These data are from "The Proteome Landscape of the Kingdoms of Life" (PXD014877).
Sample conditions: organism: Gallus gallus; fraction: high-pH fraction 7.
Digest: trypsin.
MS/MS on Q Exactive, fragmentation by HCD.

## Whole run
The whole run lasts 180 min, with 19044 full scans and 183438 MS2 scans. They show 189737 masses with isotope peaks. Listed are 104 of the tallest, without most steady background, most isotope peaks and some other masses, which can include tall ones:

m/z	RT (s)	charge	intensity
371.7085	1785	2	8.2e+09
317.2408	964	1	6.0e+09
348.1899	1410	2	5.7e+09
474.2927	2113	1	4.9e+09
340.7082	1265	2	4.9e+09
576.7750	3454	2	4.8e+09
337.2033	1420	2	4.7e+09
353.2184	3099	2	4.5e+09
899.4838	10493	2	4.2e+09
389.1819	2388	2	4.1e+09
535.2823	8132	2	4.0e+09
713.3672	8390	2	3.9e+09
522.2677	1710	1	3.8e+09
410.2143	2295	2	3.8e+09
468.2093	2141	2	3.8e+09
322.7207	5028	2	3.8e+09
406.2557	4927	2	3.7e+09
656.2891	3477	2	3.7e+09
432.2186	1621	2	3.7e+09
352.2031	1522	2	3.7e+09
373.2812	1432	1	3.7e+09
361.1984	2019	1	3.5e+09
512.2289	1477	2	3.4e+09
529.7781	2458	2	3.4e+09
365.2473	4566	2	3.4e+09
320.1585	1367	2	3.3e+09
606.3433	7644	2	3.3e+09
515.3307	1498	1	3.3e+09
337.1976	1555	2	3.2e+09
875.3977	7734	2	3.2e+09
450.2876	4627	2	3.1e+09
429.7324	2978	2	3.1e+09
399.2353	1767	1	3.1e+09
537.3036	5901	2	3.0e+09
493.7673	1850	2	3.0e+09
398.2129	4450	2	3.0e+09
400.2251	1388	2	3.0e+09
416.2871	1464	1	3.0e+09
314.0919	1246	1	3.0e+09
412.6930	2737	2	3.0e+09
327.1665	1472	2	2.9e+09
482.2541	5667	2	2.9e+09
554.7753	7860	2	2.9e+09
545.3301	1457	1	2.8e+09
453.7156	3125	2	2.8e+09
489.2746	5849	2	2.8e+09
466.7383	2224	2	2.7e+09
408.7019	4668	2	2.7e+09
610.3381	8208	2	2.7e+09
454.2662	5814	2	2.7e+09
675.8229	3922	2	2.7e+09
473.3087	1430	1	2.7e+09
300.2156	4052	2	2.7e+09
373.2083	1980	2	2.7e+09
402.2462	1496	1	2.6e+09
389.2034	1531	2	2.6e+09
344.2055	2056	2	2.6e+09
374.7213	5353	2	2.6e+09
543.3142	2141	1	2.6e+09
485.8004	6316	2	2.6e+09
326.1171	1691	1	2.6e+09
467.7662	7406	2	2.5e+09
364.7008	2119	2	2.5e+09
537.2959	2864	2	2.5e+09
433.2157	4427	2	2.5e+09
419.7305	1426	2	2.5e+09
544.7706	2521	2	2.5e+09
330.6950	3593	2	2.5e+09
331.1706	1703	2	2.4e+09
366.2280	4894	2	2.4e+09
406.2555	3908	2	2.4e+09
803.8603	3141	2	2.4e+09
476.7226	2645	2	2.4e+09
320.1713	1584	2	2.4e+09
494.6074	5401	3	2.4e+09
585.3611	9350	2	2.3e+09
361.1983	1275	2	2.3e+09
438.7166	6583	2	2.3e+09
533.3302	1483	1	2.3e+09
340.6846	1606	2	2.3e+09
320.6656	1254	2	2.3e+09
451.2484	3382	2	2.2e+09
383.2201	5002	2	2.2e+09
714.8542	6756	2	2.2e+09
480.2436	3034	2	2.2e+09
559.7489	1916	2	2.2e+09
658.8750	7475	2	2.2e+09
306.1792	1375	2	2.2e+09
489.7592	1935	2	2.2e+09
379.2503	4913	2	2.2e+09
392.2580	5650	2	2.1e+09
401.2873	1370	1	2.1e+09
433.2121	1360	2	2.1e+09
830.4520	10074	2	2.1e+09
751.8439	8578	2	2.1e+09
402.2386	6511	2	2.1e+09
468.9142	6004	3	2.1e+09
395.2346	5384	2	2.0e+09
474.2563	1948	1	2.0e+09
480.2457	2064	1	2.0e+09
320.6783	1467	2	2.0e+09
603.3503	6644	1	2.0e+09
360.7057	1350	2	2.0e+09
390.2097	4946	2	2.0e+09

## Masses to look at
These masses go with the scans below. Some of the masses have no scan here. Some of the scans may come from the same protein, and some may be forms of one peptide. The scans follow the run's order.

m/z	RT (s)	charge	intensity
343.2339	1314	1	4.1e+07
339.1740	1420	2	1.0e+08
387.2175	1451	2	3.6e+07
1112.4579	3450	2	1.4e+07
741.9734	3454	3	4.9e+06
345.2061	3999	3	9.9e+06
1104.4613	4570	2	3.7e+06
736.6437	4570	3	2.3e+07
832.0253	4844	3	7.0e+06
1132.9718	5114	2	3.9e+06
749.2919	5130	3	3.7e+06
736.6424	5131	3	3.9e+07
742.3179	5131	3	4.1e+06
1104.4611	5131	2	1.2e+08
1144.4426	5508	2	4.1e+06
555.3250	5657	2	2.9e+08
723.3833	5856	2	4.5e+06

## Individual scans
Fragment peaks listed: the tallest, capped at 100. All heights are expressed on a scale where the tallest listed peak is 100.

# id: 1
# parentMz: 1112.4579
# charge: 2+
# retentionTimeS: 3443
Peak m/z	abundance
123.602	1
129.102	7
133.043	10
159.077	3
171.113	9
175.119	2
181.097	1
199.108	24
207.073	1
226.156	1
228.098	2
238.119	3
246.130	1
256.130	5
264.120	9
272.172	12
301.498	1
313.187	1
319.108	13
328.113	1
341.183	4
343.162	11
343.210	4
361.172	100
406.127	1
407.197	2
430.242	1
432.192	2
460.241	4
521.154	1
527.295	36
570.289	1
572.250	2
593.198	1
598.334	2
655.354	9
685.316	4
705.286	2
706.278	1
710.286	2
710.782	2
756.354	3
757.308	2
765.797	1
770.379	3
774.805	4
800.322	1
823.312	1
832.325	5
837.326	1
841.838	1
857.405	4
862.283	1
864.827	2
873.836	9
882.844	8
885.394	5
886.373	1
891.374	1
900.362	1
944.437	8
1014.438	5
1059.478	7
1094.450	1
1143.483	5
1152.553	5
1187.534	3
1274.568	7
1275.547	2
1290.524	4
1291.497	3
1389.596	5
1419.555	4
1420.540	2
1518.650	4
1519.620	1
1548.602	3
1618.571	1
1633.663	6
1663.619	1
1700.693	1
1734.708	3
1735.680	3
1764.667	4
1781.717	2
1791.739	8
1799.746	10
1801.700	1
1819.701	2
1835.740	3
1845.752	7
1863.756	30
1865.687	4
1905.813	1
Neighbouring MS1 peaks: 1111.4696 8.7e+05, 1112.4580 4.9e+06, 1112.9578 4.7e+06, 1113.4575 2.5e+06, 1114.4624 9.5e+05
Explained peaks: int. SA 159.077, int. PT-CO 171.113, int. PT-H2O 181.097, int. PT 199.108, b(2) 226.156, int. PTG-H2O 238.119, int. PTG 256.130, y(3) 264.120, y(4)-H2O 343.162, y(4) 361.172, int. EEM[Oxidation] 406.127, y(5) 460.241, int. M[Oxidation]EED 521.154, b(6) 570.289, b(11)²⁺ 572.250, b(7) 685.316, b(13)²⁺ 710.286, b(13)²⁺ isotope 710.782, b(8) 756.354, b(14)-H2O²⁺ 765.797, b(14)²⁺ 774.805, b(15)-H2O²⁺ 823.312, b(15)²⁺ 832.325, a(9) 857.405, b(16)-H2O²⁺ 873.836, b(16)²⁺ 882.844, b(9) 885.394, b(10) 1014.438, b(11) 1143.483, b(12) 1290.524, b(13) 1419.555, b(14) 1548.602, b(15) 1663.619, b(16) 1764.667, b(17)-CH4SO 1799.746, b(17)-H2O 1845.752, b(17) 1863.756
Interpretation: KPGSAEDAEEEM[Oxidation]EEDTVPTGS
Estimated confidence: 99%
Protein: Small nuclear ribonucleoprotein A' (SNRPA1, F1NAC8)

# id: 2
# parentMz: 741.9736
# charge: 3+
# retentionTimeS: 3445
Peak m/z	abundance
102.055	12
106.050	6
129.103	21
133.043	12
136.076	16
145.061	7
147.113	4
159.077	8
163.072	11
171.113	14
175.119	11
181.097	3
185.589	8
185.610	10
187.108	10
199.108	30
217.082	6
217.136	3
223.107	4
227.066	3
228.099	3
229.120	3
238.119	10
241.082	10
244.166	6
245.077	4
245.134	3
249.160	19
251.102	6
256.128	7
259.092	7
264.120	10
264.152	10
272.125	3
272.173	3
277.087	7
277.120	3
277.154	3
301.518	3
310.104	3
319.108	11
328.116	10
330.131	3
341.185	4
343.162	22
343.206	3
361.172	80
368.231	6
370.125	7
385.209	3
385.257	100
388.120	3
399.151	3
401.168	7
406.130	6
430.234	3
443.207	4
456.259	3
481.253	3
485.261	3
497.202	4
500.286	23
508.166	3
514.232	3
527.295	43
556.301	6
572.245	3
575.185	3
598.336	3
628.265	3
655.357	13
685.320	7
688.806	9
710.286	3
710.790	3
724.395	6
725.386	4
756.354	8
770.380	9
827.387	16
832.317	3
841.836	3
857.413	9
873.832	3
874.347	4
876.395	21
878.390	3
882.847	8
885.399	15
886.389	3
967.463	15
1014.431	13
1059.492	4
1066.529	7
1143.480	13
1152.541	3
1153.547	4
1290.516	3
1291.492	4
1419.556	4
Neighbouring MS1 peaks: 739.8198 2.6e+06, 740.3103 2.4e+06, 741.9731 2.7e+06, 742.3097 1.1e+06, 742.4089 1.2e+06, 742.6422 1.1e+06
Same neutral mass as scan 1, at another charge and at about the same time. Shared peaks include scan 1's b(11)²⁺, b(12), b(13), b(13)²⁺, b(15)²⁺, b(16)²⁺, y(3) and y(4).
Explained peaks: imm(E) 102.055, y(1) 106.050, y(2)-H2O 145.061, y(2) 163.072, b(4)²⁺ 185.610, int. PTG-H2O 238.119, int. PTG 256.128, y(3) 264.120, int. AEE 330.131, b(7)²⁺ 343.162, y(4) 361.172, int. EEM[Oxidation]-H2O 388.120, int. EEM[Oxidation] 406.130, b(9)²⁺ 443.207, b(11)²⁺ 572.245, b(7) 685.320, b(13)²⁺ 710.286, b(13)²⁺ isotope 710.790, b(8) 756.354, b(15)²⁺ 832.317, b(16)-H2O²⁺ 873.832, b(16)²⁺ 882.847, b(9) 885.399, b(10) 1014.431, b(11) 1143.480, b(12) 1290.516, b(13) 1419.556
Interpretation: KPGSAEDAEEEM[Oxidation]EEDTVPTGS
Estimated confidence: 99%
Protein: Small nuclear ribonucleoprotein A' (SNRPA1, F1NAC8)

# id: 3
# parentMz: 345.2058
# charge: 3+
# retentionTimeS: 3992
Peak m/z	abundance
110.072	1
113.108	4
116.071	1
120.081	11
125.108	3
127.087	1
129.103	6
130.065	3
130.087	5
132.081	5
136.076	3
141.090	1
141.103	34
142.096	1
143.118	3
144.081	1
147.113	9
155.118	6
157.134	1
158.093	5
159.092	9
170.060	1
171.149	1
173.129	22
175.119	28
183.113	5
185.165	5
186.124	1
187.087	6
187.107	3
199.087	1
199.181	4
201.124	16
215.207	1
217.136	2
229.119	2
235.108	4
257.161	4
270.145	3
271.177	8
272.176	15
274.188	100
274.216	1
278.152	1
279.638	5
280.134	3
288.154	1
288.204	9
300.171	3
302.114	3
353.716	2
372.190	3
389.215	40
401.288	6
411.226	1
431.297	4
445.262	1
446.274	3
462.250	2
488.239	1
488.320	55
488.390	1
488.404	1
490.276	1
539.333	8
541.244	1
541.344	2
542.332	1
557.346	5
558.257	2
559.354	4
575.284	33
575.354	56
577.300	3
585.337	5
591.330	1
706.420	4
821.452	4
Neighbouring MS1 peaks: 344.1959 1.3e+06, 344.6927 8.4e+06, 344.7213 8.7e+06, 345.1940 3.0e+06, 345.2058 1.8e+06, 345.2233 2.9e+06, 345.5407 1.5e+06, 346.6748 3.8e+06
Explained peaks: imm(F) 120.081, y(1)-H2O 129.103, y(1)-NH3 130.087, y(1) 147.113, a(2) 185.165, y(5)²⁺ 353.716, y(6)²⁺ 411.226, y(3) 431.297, y(4)-H2O 541.344, y(4)-NH3 542.332, y(4) 559.354, y(5) 706.420, y(6) 821.452
Interpretation: VLDFQK[Carbamidomethyl]VK
Estimated confidence: 40%
Protein: Small nuclear ribonucleoprotein A' (SNRPA1, F1NAC8), if the peptide is right

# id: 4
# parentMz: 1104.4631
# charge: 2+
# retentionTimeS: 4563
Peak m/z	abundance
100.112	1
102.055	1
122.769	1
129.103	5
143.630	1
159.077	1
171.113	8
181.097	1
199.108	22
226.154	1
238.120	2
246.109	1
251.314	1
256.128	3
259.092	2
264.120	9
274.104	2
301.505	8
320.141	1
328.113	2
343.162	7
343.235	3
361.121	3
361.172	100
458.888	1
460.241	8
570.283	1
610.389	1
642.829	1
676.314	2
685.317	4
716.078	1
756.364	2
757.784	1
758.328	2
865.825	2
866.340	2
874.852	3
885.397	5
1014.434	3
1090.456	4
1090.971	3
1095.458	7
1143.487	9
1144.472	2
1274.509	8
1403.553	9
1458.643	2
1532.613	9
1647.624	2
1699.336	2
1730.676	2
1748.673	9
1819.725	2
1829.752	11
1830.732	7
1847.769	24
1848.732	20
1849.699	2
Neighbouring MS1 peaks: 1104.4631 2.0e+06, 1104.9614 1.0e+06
Compared with scan 2, the neutral mass is about 15.99 Da lighter. Recurring here: that scan's b(7), b(8), b(9), b(10), b(11), y(3) and y(4). Shifted by that mass, divided by the ion's charge: that scan's b(12) to 1274.509, b(13) to 1403.553, b(16)²⁺ to 874.852.
Explained peaks: imm(E) 102.055, int. SA 159.077, int. PT-CO 171.113, int. PT-H2O 181.097, int. PT 199.108, b(2) 226.154, int. PTG-H2O 238.120, y(3)-H2O 246.109, int. PTG 256.128, int. EE 259.092, y(3) 264.120, y(4)-H2O 343.162, y(4) 361.172, y(5) 460.241, b(6) 570.283, y(7) 676.314, b(7) 685.317, b(8) 756.364, b(16)-H2O²⁺ 865.825, b(16)-NH3²⁺ 866.340, b(16)²⁺ 874.852, b(9) 885.397, b(10) 1014.434, prec-H2O²⁺ 1095.458, b(11) 1143.487, b(12) 1274.509, b(13) 1403.553, b(14) 1532.613, b(15) 1647.624, b(16)-H2O 1730.676, b(16) 1748.673, b(17)-H2O 1829.752, b(17)-NH3 1830.732, b(17) 1847.769
Interpretation: KPGSAEDAEEEMEEDTVPTGS
Estimated confidence: 99%
Protein: Small nuclear ribonucleoprotein A' (SNRPA1, F1NAC8)

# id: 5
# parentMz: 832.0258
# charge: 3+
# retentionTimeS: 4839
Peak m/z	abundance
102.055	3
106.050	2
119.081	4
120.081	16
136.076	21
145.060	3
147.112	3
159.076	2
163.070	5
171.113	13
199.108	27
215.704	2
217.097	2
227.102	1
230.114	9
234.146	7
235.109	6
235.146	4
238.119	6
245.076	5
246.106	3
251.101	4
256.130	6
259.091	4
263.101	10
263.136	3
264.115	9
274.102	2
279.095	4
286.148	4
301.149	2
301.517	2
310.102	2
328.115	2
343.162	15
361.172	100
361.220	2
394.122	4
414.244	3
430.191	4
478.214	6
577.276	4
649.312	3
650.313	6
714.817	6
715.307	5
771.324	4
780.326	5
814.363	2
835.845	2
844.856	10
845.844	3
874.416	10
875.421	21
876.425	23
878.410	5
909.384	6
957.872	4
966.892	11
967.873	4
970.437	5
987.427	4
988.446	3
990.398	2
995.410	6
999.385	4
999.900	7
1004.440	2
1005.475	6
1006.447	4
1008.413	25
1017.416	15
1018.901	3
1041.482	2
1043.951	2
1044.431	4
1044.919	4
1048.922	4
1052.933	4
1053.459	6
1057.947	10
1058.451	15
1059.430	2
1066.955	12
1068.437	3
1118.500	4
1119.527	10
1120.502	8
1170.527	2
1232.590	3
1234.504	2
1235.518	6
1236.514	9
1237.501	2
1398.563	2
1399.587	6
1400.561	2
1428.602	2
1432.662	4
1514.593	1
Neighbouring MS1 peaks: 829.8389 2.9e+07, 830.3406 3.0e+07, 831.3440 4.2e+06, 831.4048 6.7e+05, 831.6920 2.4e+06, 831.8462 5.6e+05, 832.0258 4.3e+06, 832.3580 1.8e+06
Explained peaks: a(1) 102.055, y(1) 106.050, y(2)-H2O 145.060, int. SA 159.076, y(2) 163.070, int. PT-CO 171.113, int. PT 199.108, int. PTG-H2O 238.119, int. ED 245.076, y(3)-H2O 246.106, int. PTG 256.130, int. EE 259.091, y(3) 264.115, b(2) 286.148, y(4)-H2O 343.162, y(4) 361.172, b(3) 414.244, b(13)²⁺ 714.817, b(14)-H2O²⁺ 771.324, b(14)²⁺ 780.326, b(15)-H2O²⁺ 835.845, b(15)²⁺ 844.856, b(16)²⁺ 909.384, b(17)-H2O²⁺ 957.872, b(17)²⁺ 966.892, b(18)-H2O²⁺ 1008.413, b(18)²⁺ 1017.416, b(10) 1041.482, b(19)-H2O²⁺ 1057.947, b(19)-NH3²⁺ 1058.451, b(19)²⁺ 1066.955, b(11) 1170.527, b(13) 1428.602
Interpretation: ERKPGSAEDAEEEMEEDTVPTGS via the M+1 peak
Estimated confidence: 99%
Protein: Small nuclear ribonucleoprotein A' (SNRPA1, F1NAC8)

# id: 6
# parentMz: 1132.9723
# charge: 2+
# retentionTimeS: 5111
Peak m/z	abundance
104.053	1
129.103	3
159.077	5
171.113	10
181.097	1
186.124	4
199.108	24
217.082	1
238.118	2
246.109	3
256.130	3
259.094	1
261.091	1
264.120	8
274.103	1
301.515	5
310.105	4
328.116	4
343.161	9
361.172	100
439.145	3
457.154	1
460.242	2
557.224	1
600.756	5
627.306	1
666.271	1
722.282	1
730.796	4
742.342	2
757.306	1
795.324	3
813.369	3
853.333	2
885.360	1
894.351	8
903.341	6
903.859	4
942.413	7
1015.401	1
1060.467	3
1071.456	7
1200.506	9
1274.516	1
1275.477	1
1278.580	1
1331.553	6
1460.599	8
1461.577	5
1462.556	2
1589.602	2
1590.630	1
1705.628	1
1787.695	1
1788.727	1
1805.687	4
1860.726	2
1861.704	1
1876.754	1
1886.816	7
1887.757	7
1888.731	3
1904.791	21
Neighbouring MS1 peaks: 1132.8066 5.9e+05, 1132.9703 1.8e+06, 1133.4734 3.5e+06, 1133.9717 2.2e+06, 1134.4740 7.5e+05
Relative to scan 4, this peptide measures about 57.02 Da heavier. Recurring here: that scan's y(3), y(4) and y(5). Moved by the same mass: scan 4's b(6) to 627.306, b(7) to 742.342, b(8) to 813.369, b(9) to 942.413, b(10) to 1071.456.
Explained peaks: imm(M) 104.053, int. SA 159.077, int. PT-CO 171.113, int. PT-H2O 181.097, int. PT 199.108, int. DT 217.082, int. PTG-H2O 238.118, y(3)-H2O 246.109, int. PTG 256.130, int. EE 259.094, int. EM 261.091, y(3) 264.120, y(4)-H2O 343.161, y(4) 361.172, y(5) 460.242, int. PGSAED 557.224, b(11)²⁺ 600.756, b(6) 627.306, b(12)²⁺ 666.271, b(13)-NH3²⁺ 722.282, b(13)²⁺ 730.796, b(7) 742.342, b(14)²⁺ 795.324, b(8) 813.369, b(16)-H2O²⁺ 894.351, b(16)²⁺ 903.341, b(9) 942.413, b(10) 1071.456, b(11) 1200.506, b(12) 1331.553, b(13) 1460.599, b(14) 1589.602, b(16)-H2O 1787.695, b(16) 1805.687, b(17)-NH3 1887.757, b(17) 1904.791
Interpretation: K[Carbamidomethyl]PGSAEDAEEEMEEDTVPTGS
Estimated confidence: 80%
Runners-up: KPGSAE[Carbamidomethyl]DAEEEMEEDTVPTGS [5%]
Protein: Small nuclear ribonucleoprotein A' (SNRPA1, F1NAC8)

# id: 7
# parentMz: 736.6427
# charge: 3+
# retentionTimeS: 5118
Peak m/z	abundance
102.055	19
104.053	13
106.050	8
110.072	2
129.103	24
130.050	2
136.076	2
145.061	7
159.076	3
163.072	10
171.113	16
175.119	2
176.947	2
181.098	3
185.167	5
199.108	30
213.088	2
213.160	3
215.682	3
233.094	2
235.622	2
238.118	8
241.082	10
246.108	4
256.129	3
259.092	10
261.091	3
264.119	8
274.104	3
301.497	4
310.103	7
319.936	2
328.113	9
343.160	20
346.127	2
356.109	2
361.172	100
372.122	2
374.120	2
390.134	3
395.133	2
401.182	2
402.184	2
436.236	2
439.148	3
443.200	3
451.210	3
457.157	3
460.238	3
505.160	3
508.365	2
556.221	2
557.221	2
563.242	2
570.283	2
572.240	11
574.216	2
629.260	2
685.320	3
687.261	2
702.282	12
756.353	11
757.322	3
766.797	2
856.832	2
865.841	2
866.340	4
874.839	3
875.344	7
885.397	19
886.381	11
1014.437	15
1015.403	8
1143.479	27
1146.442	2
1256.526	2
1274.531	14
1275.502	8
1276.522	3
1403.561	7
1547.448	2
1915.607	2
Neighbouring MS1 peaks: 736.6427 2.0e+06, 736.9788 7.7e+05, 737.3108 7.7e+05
The same neutral mass as scan 4, at another charge, but 9 min later. Recurring here: scan 4's b(10), b(11), b(12), b(13), b(16)²⁺, y(3), y(4) and y(5).
Explained peaks: imm(E) 102.055, imm(M) 104.053, y(1) 106.050, y(2)-H2O 145.061, int. SA 159.076, y(2) 163.072, int. PT-CO 171.113, int. PT-H2O 181.098, int. PT 199.108, int. EM-CO 233.094, int. PTG-H2O 238.118, int. EE-H2O 241.082, y(3)-H2O 246.108, int. PTG 256.129, int. EE 259.092, int. EM 261.091, y(3) 264.119, int. EDT-H2O 328.113, b(7)²⁺ 343.160, int. EDT 346.127, int. EED-H2O 356.109, y(4) 361.172, int. EEM-H2O 372.122, int. EED 374.120, int. EEM 390.134, b(9)²⁺ 443.200, y(5) 460.238, int. MEED 505.160, int. PGSAED 557.221, b(11)-H2O²⁺ 563.242, b(6) 570.283, b(11)²⁺ 572.240, b(12)-NH3²⁺ 629.260, b(7) 685.320, b(13)²⁺ 702.282, b(8) 756.353, b(14)²⁺ 766.797, b(16)-H2O²⁺ 865.841, b(16)-NH3²⁺ 866.340, b(16)²⁺ 874.839, b(9) 885.397, b(10) 1014.437, b(11) 1143.479, b(12)-H2O 1256.526, b(12) 1274.531, b(13) 1403.561
Interpretation: KPGSAEDAEEEMEEDTVPTGS
Estimated confidence: 99%
Protein: Small nuclear ribonucleoprotein A' (SNRPA1, F1NAC8)

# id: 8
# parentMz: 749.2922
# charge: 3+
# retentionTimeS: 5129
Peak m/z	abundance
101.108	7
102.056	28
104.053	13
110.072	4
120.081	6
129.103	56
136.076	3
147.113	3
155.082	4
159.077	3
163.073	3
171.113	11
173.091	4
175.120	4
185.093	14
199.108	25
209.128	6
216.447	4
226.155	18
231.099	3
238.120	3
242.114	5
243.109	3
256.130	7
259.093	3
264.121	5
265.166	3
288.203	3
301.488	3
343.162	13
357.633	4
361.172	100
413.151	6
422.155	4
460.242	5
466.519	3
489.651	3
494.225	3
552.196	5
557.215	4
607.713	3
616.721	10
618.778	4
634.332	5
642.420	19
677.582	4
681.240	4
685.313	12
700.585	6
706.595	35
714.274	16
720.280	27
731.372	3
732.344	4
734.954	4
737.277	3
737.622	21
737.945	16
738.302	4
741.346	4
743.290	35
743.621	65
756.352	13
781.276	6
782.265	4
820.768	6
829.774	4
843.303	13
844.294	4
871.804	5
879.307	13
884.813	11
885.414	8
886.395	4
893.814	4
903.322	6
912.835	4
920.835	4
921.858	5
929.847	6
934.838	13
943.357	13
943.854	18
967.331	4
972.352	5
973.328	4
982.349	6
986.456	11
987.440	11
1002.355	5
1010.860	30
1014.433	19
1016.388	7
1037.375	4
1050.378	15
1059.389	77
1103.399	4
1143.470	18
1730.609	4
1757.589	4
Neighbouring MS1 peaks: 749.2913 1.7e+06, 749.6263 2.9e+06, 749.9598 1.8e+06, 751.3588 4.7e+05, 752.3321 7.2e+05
Relative to scan 4, this peptide measures about 37.94 Da heavier. Recurring here: scan 4's b(2), b(7), b(8), b(10), b(11), y(3), y(4) and y(5). Moved by the same mass, divided by the ion's charge: that scan's b(16)²⁺ to 893.814, y(7) to 714.274.
Explained peaks: a(1) 101.108, imm(E) 102.056, imm(M) 104.053, y(2) 163.073, b(2)-NH3 209.128, b(2) 226.155, int. PTG-H2O 238.120, int. PGS 242.114, int. PTG 256.130, y(3) 264.121, b(3)-H2O 265.166, b(7)²⁺ 343.162, y(4) 361.172, y(5) 460.242, b(7) 685.313, y(20)³⁺ 706.595, y(7) 714.274, prec-H2O³⁺ 743.290, prec-NH3³⁺ 743.621, b(8) 756.352, y(8) 843.303, b(16)-H2O²⁺ 884.813, b(16)²⁺ 893.814, b(17)-NH3²⁺ 934.838, b(17)²⁺ 943.357, b(17)²⁺ isotope 943.854, y(9) 972.352, b(10) 1014.433, y(10) 1103.399, b(11) 1143.470
Interpretation: KPGSAEDAEEEMEEDTVPTGS + a calcium ion in place of two protons (+37.947 Da) (site open)
Estimated confidence: 90%
Protein: Small nuclear ribonucleoprotein A' (SNRPA1, F1NAC8)

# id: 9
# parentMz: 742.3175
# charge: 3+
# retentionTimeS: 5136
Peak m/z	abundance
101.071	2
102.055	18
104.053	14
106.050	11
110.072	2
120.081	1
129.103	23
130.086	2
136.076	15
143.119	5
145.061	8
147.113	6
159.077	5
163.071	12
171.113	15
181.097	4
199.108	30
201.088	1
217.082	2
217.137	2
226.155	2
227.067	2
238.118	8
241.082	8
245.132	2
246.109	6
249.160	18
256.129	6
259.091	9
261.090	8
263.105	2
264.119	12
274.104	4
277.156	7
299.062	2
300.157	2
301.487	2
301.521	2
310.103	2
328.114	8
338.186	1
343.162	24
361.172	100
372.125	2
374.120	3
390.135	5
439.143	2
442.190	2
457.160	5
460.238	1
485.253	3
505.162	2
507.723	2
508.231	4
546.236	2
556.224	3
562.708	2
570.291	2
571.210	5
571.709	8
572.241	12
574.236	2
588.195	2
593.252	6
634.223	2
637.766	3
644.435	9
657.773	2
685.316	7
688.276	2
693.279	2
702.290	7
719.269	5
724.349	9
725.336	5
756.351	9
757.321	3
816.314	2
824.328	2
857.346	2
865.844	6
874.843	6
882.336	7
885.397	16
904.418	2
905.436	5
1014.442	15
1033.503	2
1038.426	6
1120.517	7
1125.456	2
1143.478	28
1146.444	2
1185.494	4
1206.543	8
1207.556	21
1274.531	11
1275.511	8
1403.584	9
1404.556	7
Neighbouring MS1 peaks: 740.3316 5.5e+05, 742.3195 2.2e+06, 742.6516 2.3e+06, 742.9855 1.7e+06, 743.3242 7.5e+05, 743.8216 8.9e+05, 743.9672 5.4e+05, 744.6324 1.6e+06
Explained peaks: imm(E) 102.055, imm(M) 104.053, y(1) 106.050, y(2)-H2O 145.061, y(2) 163.071, b(2) 226.155, int. PTG-H2O 238.118, y(3)-H2O 246.109, int. PTG 256.129, y(3) 264.119, b(7)²⁺ 343.162, y(4) 361.172, int. EED 374.120, int. PGSAE 442.190, y(5) 460.238, b(10)²⁺ 507.723, b(6) 570.291, b(11)²⁺ 572.241, b(7) 685.316, b(8) 756.351, b(9) 885.397, b(10) 1014.442, b(11)-H2O 1125.456, b(11) 1143.478
Interpretation: KPGSAEDAEEEM[Oxidation]EEDTVPTGS via the M+1 peak
Estimated confidence: 90%
Protein: Small nuclear ribonucleoprotein A' (SNRPA1, F1NAC8)

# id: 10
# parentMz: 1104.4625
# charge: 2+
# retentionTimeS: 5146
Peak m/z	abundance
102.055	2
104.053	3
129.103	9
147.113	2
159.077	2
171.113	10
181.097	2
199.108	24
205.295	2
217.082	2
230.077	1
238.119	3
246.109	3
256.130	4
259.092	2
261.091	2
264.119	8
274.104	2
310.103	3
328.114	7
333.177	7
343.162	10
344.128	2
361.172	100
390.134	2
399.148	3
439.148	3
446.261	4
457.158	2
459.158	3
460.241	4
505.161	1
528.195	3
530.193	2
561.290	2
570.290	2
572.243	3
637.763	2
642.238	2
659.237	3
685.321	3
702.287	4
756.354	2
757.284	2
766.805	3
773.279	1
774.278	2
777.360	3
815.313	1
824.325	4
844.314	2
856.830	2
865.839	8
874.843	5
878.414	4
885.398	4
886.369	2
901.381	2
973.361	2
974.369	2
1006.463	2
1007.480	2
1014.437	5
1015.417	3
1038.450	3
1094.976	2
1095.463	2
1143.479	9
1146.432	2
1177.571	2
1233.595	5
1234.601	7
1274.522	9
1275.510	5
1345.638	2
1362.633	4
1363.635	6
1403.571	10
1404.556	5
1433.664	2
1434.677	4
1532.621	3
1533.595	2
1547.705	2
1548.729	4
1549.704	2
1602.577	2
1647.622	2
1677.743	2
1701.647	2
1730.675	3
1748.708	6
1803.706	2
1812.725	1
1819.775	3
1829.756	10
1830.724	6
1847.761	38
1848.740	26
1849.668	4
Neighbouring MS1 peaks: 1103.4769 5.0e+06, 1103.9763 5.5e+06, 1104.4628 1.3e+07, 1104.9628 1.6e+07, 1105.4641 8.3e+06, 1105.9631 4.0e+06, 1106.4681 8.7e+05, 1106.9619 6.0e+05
The same precursor as scan 4, but 10 min later. Recurring here: that scan's b(14), b(15), b(16), b(16)²⁺, b(17), y(3), y(4) and y(5).
Explained peaks: imm(E) 102.055, imm(M) 104.053, int. SA 159.077, int. PT-CO 171.113, int. PT-H2O 181.097, int. PT 199.108, int. DT 217.082, int. PTG-H2O 238.119, y(3)-H2O 246.109, int. PTG 256.130, int. EE 259.092, int. EM 261.091, y(3) 264.119, y(4)-H2O 343.162, y(4) 361.172, int. EEM 390.134, y(5) 460.241, int. MEED 505.161, y(6) 561.290, b(6) 570.290, b(11)²⁺ 572.243, b(12)²⁺ 637.763, b(7) 685.321, b(13)²⁺ 702.287, b(8) 756.354, b(14)²⁺ 766.805, b(15)-H2O²⁺ 815.313, b(15)²⁺ 824.325, b(16)-H2O²⁺ 865.839, b(16)²⁺ 874.843, b(9) 885.398, b(10) 1014.437, prec-H2O²⁺ 1095.463, b(11) 1143.479, b(12) 1274.522, b(13) 1403.571, b(14) 1532.621, b(15) 1647.622, b(16)-H2O 1730.675, b(16) 1748.708, b(17)-H2O 1829.756, b(17)-NH3 1830.724, b(17) 1847.761
Interpretation: KPGSAEDAEEEMEEDTVPTGS
Estimated confidence: 99%
Protein: Small nuclear ribonucleoprotein A' (SNRPA1, F1NAC8)

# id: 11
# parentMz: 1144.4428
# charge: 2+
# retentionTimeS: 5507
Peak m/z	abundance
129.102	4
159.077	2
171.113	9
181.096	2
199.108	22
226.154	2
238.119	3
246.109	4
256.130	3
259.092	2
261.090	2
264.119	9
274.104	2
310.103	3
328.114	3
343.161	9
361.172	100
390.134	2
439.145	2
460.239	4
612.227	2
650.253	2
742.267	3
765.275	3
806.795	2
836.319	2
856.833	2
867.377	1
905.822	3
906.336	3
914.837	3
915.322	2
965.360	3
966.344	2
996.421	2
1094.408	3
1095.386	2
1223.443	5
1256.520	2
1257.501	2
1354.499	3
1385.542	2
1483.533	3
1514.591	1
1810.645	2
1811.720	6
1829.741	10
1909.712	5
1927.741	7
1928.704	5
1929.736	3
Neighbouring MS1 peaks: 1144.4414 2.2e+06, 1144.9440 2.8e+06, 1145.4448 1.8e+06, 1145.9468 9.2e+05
Compared with scan 4, the neutral mass is about 79.96 Da heavier. The peaks in common include scan 4's b(2), y(3), y(4) and y(5). Moved by the same mass: that scan's b(6) to 650.253, b(7) to 765.275, b(8) to 836.319, b(9) to 965.360, b(10) to 1094.408.
Explained peaks: int. TG 159.077, int. PT-CO 171.113, int. PT-H2O 181.096, int. PT 199.108, b(2) 226.154, int. PTG-H2O 238.119, y(3)-H2O 246.109, int. PTG 256.130, int. EE 259.092, int. EM 261.090, y(3) 264.119, y(4)-H2O 343.161, y(4) 361.172, int. EEM 390.134, y(5) 460.239, b(11)²⁺ 612.227, b(6) 650.253, b(13)²⁺ 742.267, b(7) 765.275, b(14)²⁺ 806.795, b(8) 836.319, b(9)-H3PO4 867.377, b(16)-H2O²⁺ 905.822, b(16)²⁺ 914.837, b(9) 965.360, b(10)-H3PO4 996.421, b(10) 1094.408, b(11) 1223.443, b(12)-H3PO4 1256.520, b(12) 1354.499, b(13)-H3PO4 1385.542, b(13) 1483.533, b(14)-H3PO4 1514.591, b(16)-H2O 1810.645, b(17)-H3PO4 1829.741, b(17)-H2O 1909.712, b(17) 1927.741
Interpretation: KPGS[Phospho]AEDAEEEMEEDTVPTGS
Estimated confidence: 95%
Protein: Small nuclear ribonucleoprotein A' (SNRPA1, F1NAC8)

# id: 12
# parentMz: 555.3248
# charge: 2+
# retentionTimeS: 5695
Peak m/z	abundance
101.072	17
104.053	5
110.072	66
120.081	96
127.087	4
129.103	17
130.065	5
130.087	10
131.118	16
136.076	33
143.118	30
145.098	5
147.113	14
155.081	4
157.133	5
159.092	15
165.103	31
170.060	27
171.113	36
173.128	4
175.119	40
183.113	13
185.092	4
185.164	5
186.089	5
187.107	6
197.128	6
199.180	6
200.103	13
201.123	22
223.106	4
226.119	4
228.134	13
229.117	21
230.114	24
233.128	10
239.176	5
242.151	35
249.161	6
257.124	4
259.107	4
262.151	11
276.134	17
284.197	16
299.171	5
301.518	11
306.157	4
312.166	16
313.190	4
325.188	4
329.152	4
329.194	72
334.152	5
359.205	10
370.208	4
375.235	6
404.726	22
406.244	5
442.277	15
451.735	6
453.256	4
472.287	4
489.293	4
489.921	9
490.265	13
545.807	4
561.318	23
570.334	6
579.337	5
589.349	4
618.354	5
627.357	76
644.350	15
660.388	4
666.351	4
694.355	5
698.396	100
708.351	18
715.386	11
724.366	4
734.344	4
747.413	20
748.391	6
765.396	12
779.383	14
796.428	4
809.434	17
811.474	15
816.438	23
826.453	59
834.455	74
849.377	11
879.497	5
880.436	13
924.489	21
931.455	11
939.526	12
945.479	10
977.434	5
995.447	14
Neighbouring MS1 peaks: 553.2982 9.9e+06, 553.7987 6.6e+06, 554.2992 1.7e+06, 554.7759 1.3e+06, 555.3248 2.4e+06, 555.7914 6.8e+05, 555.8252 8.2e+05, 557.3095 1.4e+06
Explained peaks: imm(Q) 101.072, a(2) 143.118, b(2) 171.113, y(1) 175.119, int. QAG 257.124, b(3) 284.197, int. GQI 299.171, y(3)-NH3 312.166, int. LQA 313.190, y(3) 329.194, int. LQAG 370.208, y(4) 442.277, y(5) 570.334, y(6) 627.357, y(7) 698.396, y(8)-NH3 809.434, y(8) 826.453
Interpretation: GLLQAGQIPGR
Estimated confidence: 99%
Protein: Small nuclear ribonucleoprotein A' (SNRPA1, F1NAC8)

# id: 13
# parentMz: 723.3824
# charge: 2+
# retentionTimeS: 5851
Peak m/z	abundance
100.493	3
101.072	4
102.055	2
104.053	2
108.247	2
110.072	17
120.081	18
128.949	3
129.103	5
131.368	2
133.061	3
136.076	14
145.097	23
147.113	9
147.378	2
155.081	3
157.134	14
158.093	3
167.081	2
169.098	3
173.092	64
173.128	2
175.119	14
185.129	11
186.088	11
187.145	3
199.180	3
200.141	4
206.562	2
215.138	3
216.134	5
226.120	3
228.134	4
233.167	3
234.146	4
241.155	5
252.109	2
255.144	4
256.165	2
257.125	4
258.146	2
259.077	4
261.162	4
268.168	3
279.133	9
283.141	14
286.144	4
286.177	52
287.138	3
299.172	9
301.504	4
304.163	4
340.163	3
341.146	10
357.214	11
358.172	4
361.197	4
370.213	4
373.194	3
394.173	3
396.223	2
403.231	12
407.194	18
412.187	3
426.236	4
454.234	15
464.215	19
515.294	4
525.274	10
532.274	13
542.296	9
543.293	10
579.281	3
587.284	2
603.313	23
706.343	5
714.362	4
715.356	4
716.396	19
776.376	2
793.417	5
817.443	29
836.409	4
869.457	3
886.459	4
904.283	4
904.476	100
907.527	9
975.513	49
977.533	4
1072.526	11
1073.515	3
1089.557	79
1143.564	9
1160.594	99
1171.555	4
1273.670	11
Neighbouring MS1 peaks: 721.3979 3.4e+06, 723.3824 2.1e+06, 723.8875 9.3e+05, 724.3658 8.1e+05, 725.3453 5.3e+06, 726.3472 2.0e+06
Explained peaks: imm(E) 102.055, a(2) 145.097, b(2)-H2O 155.081, int. AI-CO 157.134, y(1)-NH3 158.093, b(2) 173.092, y(1) 175.119, int. AI 185.129, int. AN 186.088, int. TL-CO 187.145, int. TL 215.138, int. AIA 256.165, int. ANA 257.125, b(3)-H2O 268.168, b(3) 286.177, y(2)-NH3 287.138, int. IAN 299.172, y(2) 304.163, b(4) 357.214, y(3) 403.231, b(5)-NH3 454.234, y(4) 532.274, b(6) 542.296, y(5) 603.313, y(6) 716.396, y(7) 817.443, y(8)-H2O 886.459, y(8) 904.476, y(9) 975.513, y(10)-NH3 1072.526, y(10) 1089.557, y(11)-NH3 1143.564, y(11) 1160.594, y(12) 1273.670
Interpretation: TAIANASTLAEVER
Estimated confidence: 99%
Protein: Small nuclear ribonucleoprotein A' (SNRPA1, F1NAC8)

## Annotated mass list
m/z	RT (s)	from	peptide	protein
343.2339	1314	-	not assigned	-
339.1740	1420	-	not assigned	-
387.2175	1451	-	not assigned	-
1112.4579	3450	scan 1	KPGSAEDAEEEM[Oxidation]EEDTVPTGS	SNRPA1
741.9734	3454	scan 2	KPGSAEDAEEEM[Oxidation]EEDTVPTGS	SNRPA1
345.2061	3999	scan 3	VLDFQK[Carbamidomethyl]VK (only a guess)	SNRPA1, if the peptide is right
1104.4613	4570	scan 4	KPGSAEDAEEEMEEDTVPTGS	SNRPA1
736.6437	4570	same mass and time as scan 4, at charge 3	KPGSAEDAEEEMEEDTVPTGS	SNRPA1
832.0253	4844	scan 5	ERKPGSAEDAEEEMEEDTVPTGS via the M+1 peak	SNRPA1
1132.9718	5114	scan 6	K[Carbamidomethyl]PGSAEDAEEEMEEDTVPTGS (site uncertain)	SNRPA1
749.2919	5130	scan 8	KPGSAEDAEEEMEEDTVPTGS + a calcium ion in place of two protons (+37.947 Da) (site open)	SNRPA1
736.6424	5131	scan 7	KPGSAEDAEEEMEEDTVPTGS	SNRPA1
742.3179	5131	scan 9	KPGSAEDAEEEM[Oxidation]EEDTVPTGS via the M+1 peak	SNRPA1
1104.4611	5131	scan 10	KPGSAEDAEEEMEEDTVPTGS	SNRPA1
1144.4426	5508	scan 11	KPGS[Phospho]AEDAEEEMEEDTVPTGS	SNRPA1
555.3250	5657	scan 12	GLLQAGQIPGR	SNRPA1
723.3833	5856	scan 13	TAIANASTLAEVER	SNRPA1

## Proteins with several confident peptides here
- Scans 1, 2, 4, 5, 6, 7, 8, 9, 10, 11, 12 and 13: 4 peptides of Small nuclear ribonucleoprotein A' (SNRPA1, F1NAC8). These scans cover residues 206-219 and 222-255 of its 255 residues. Scan 3 may belong here too.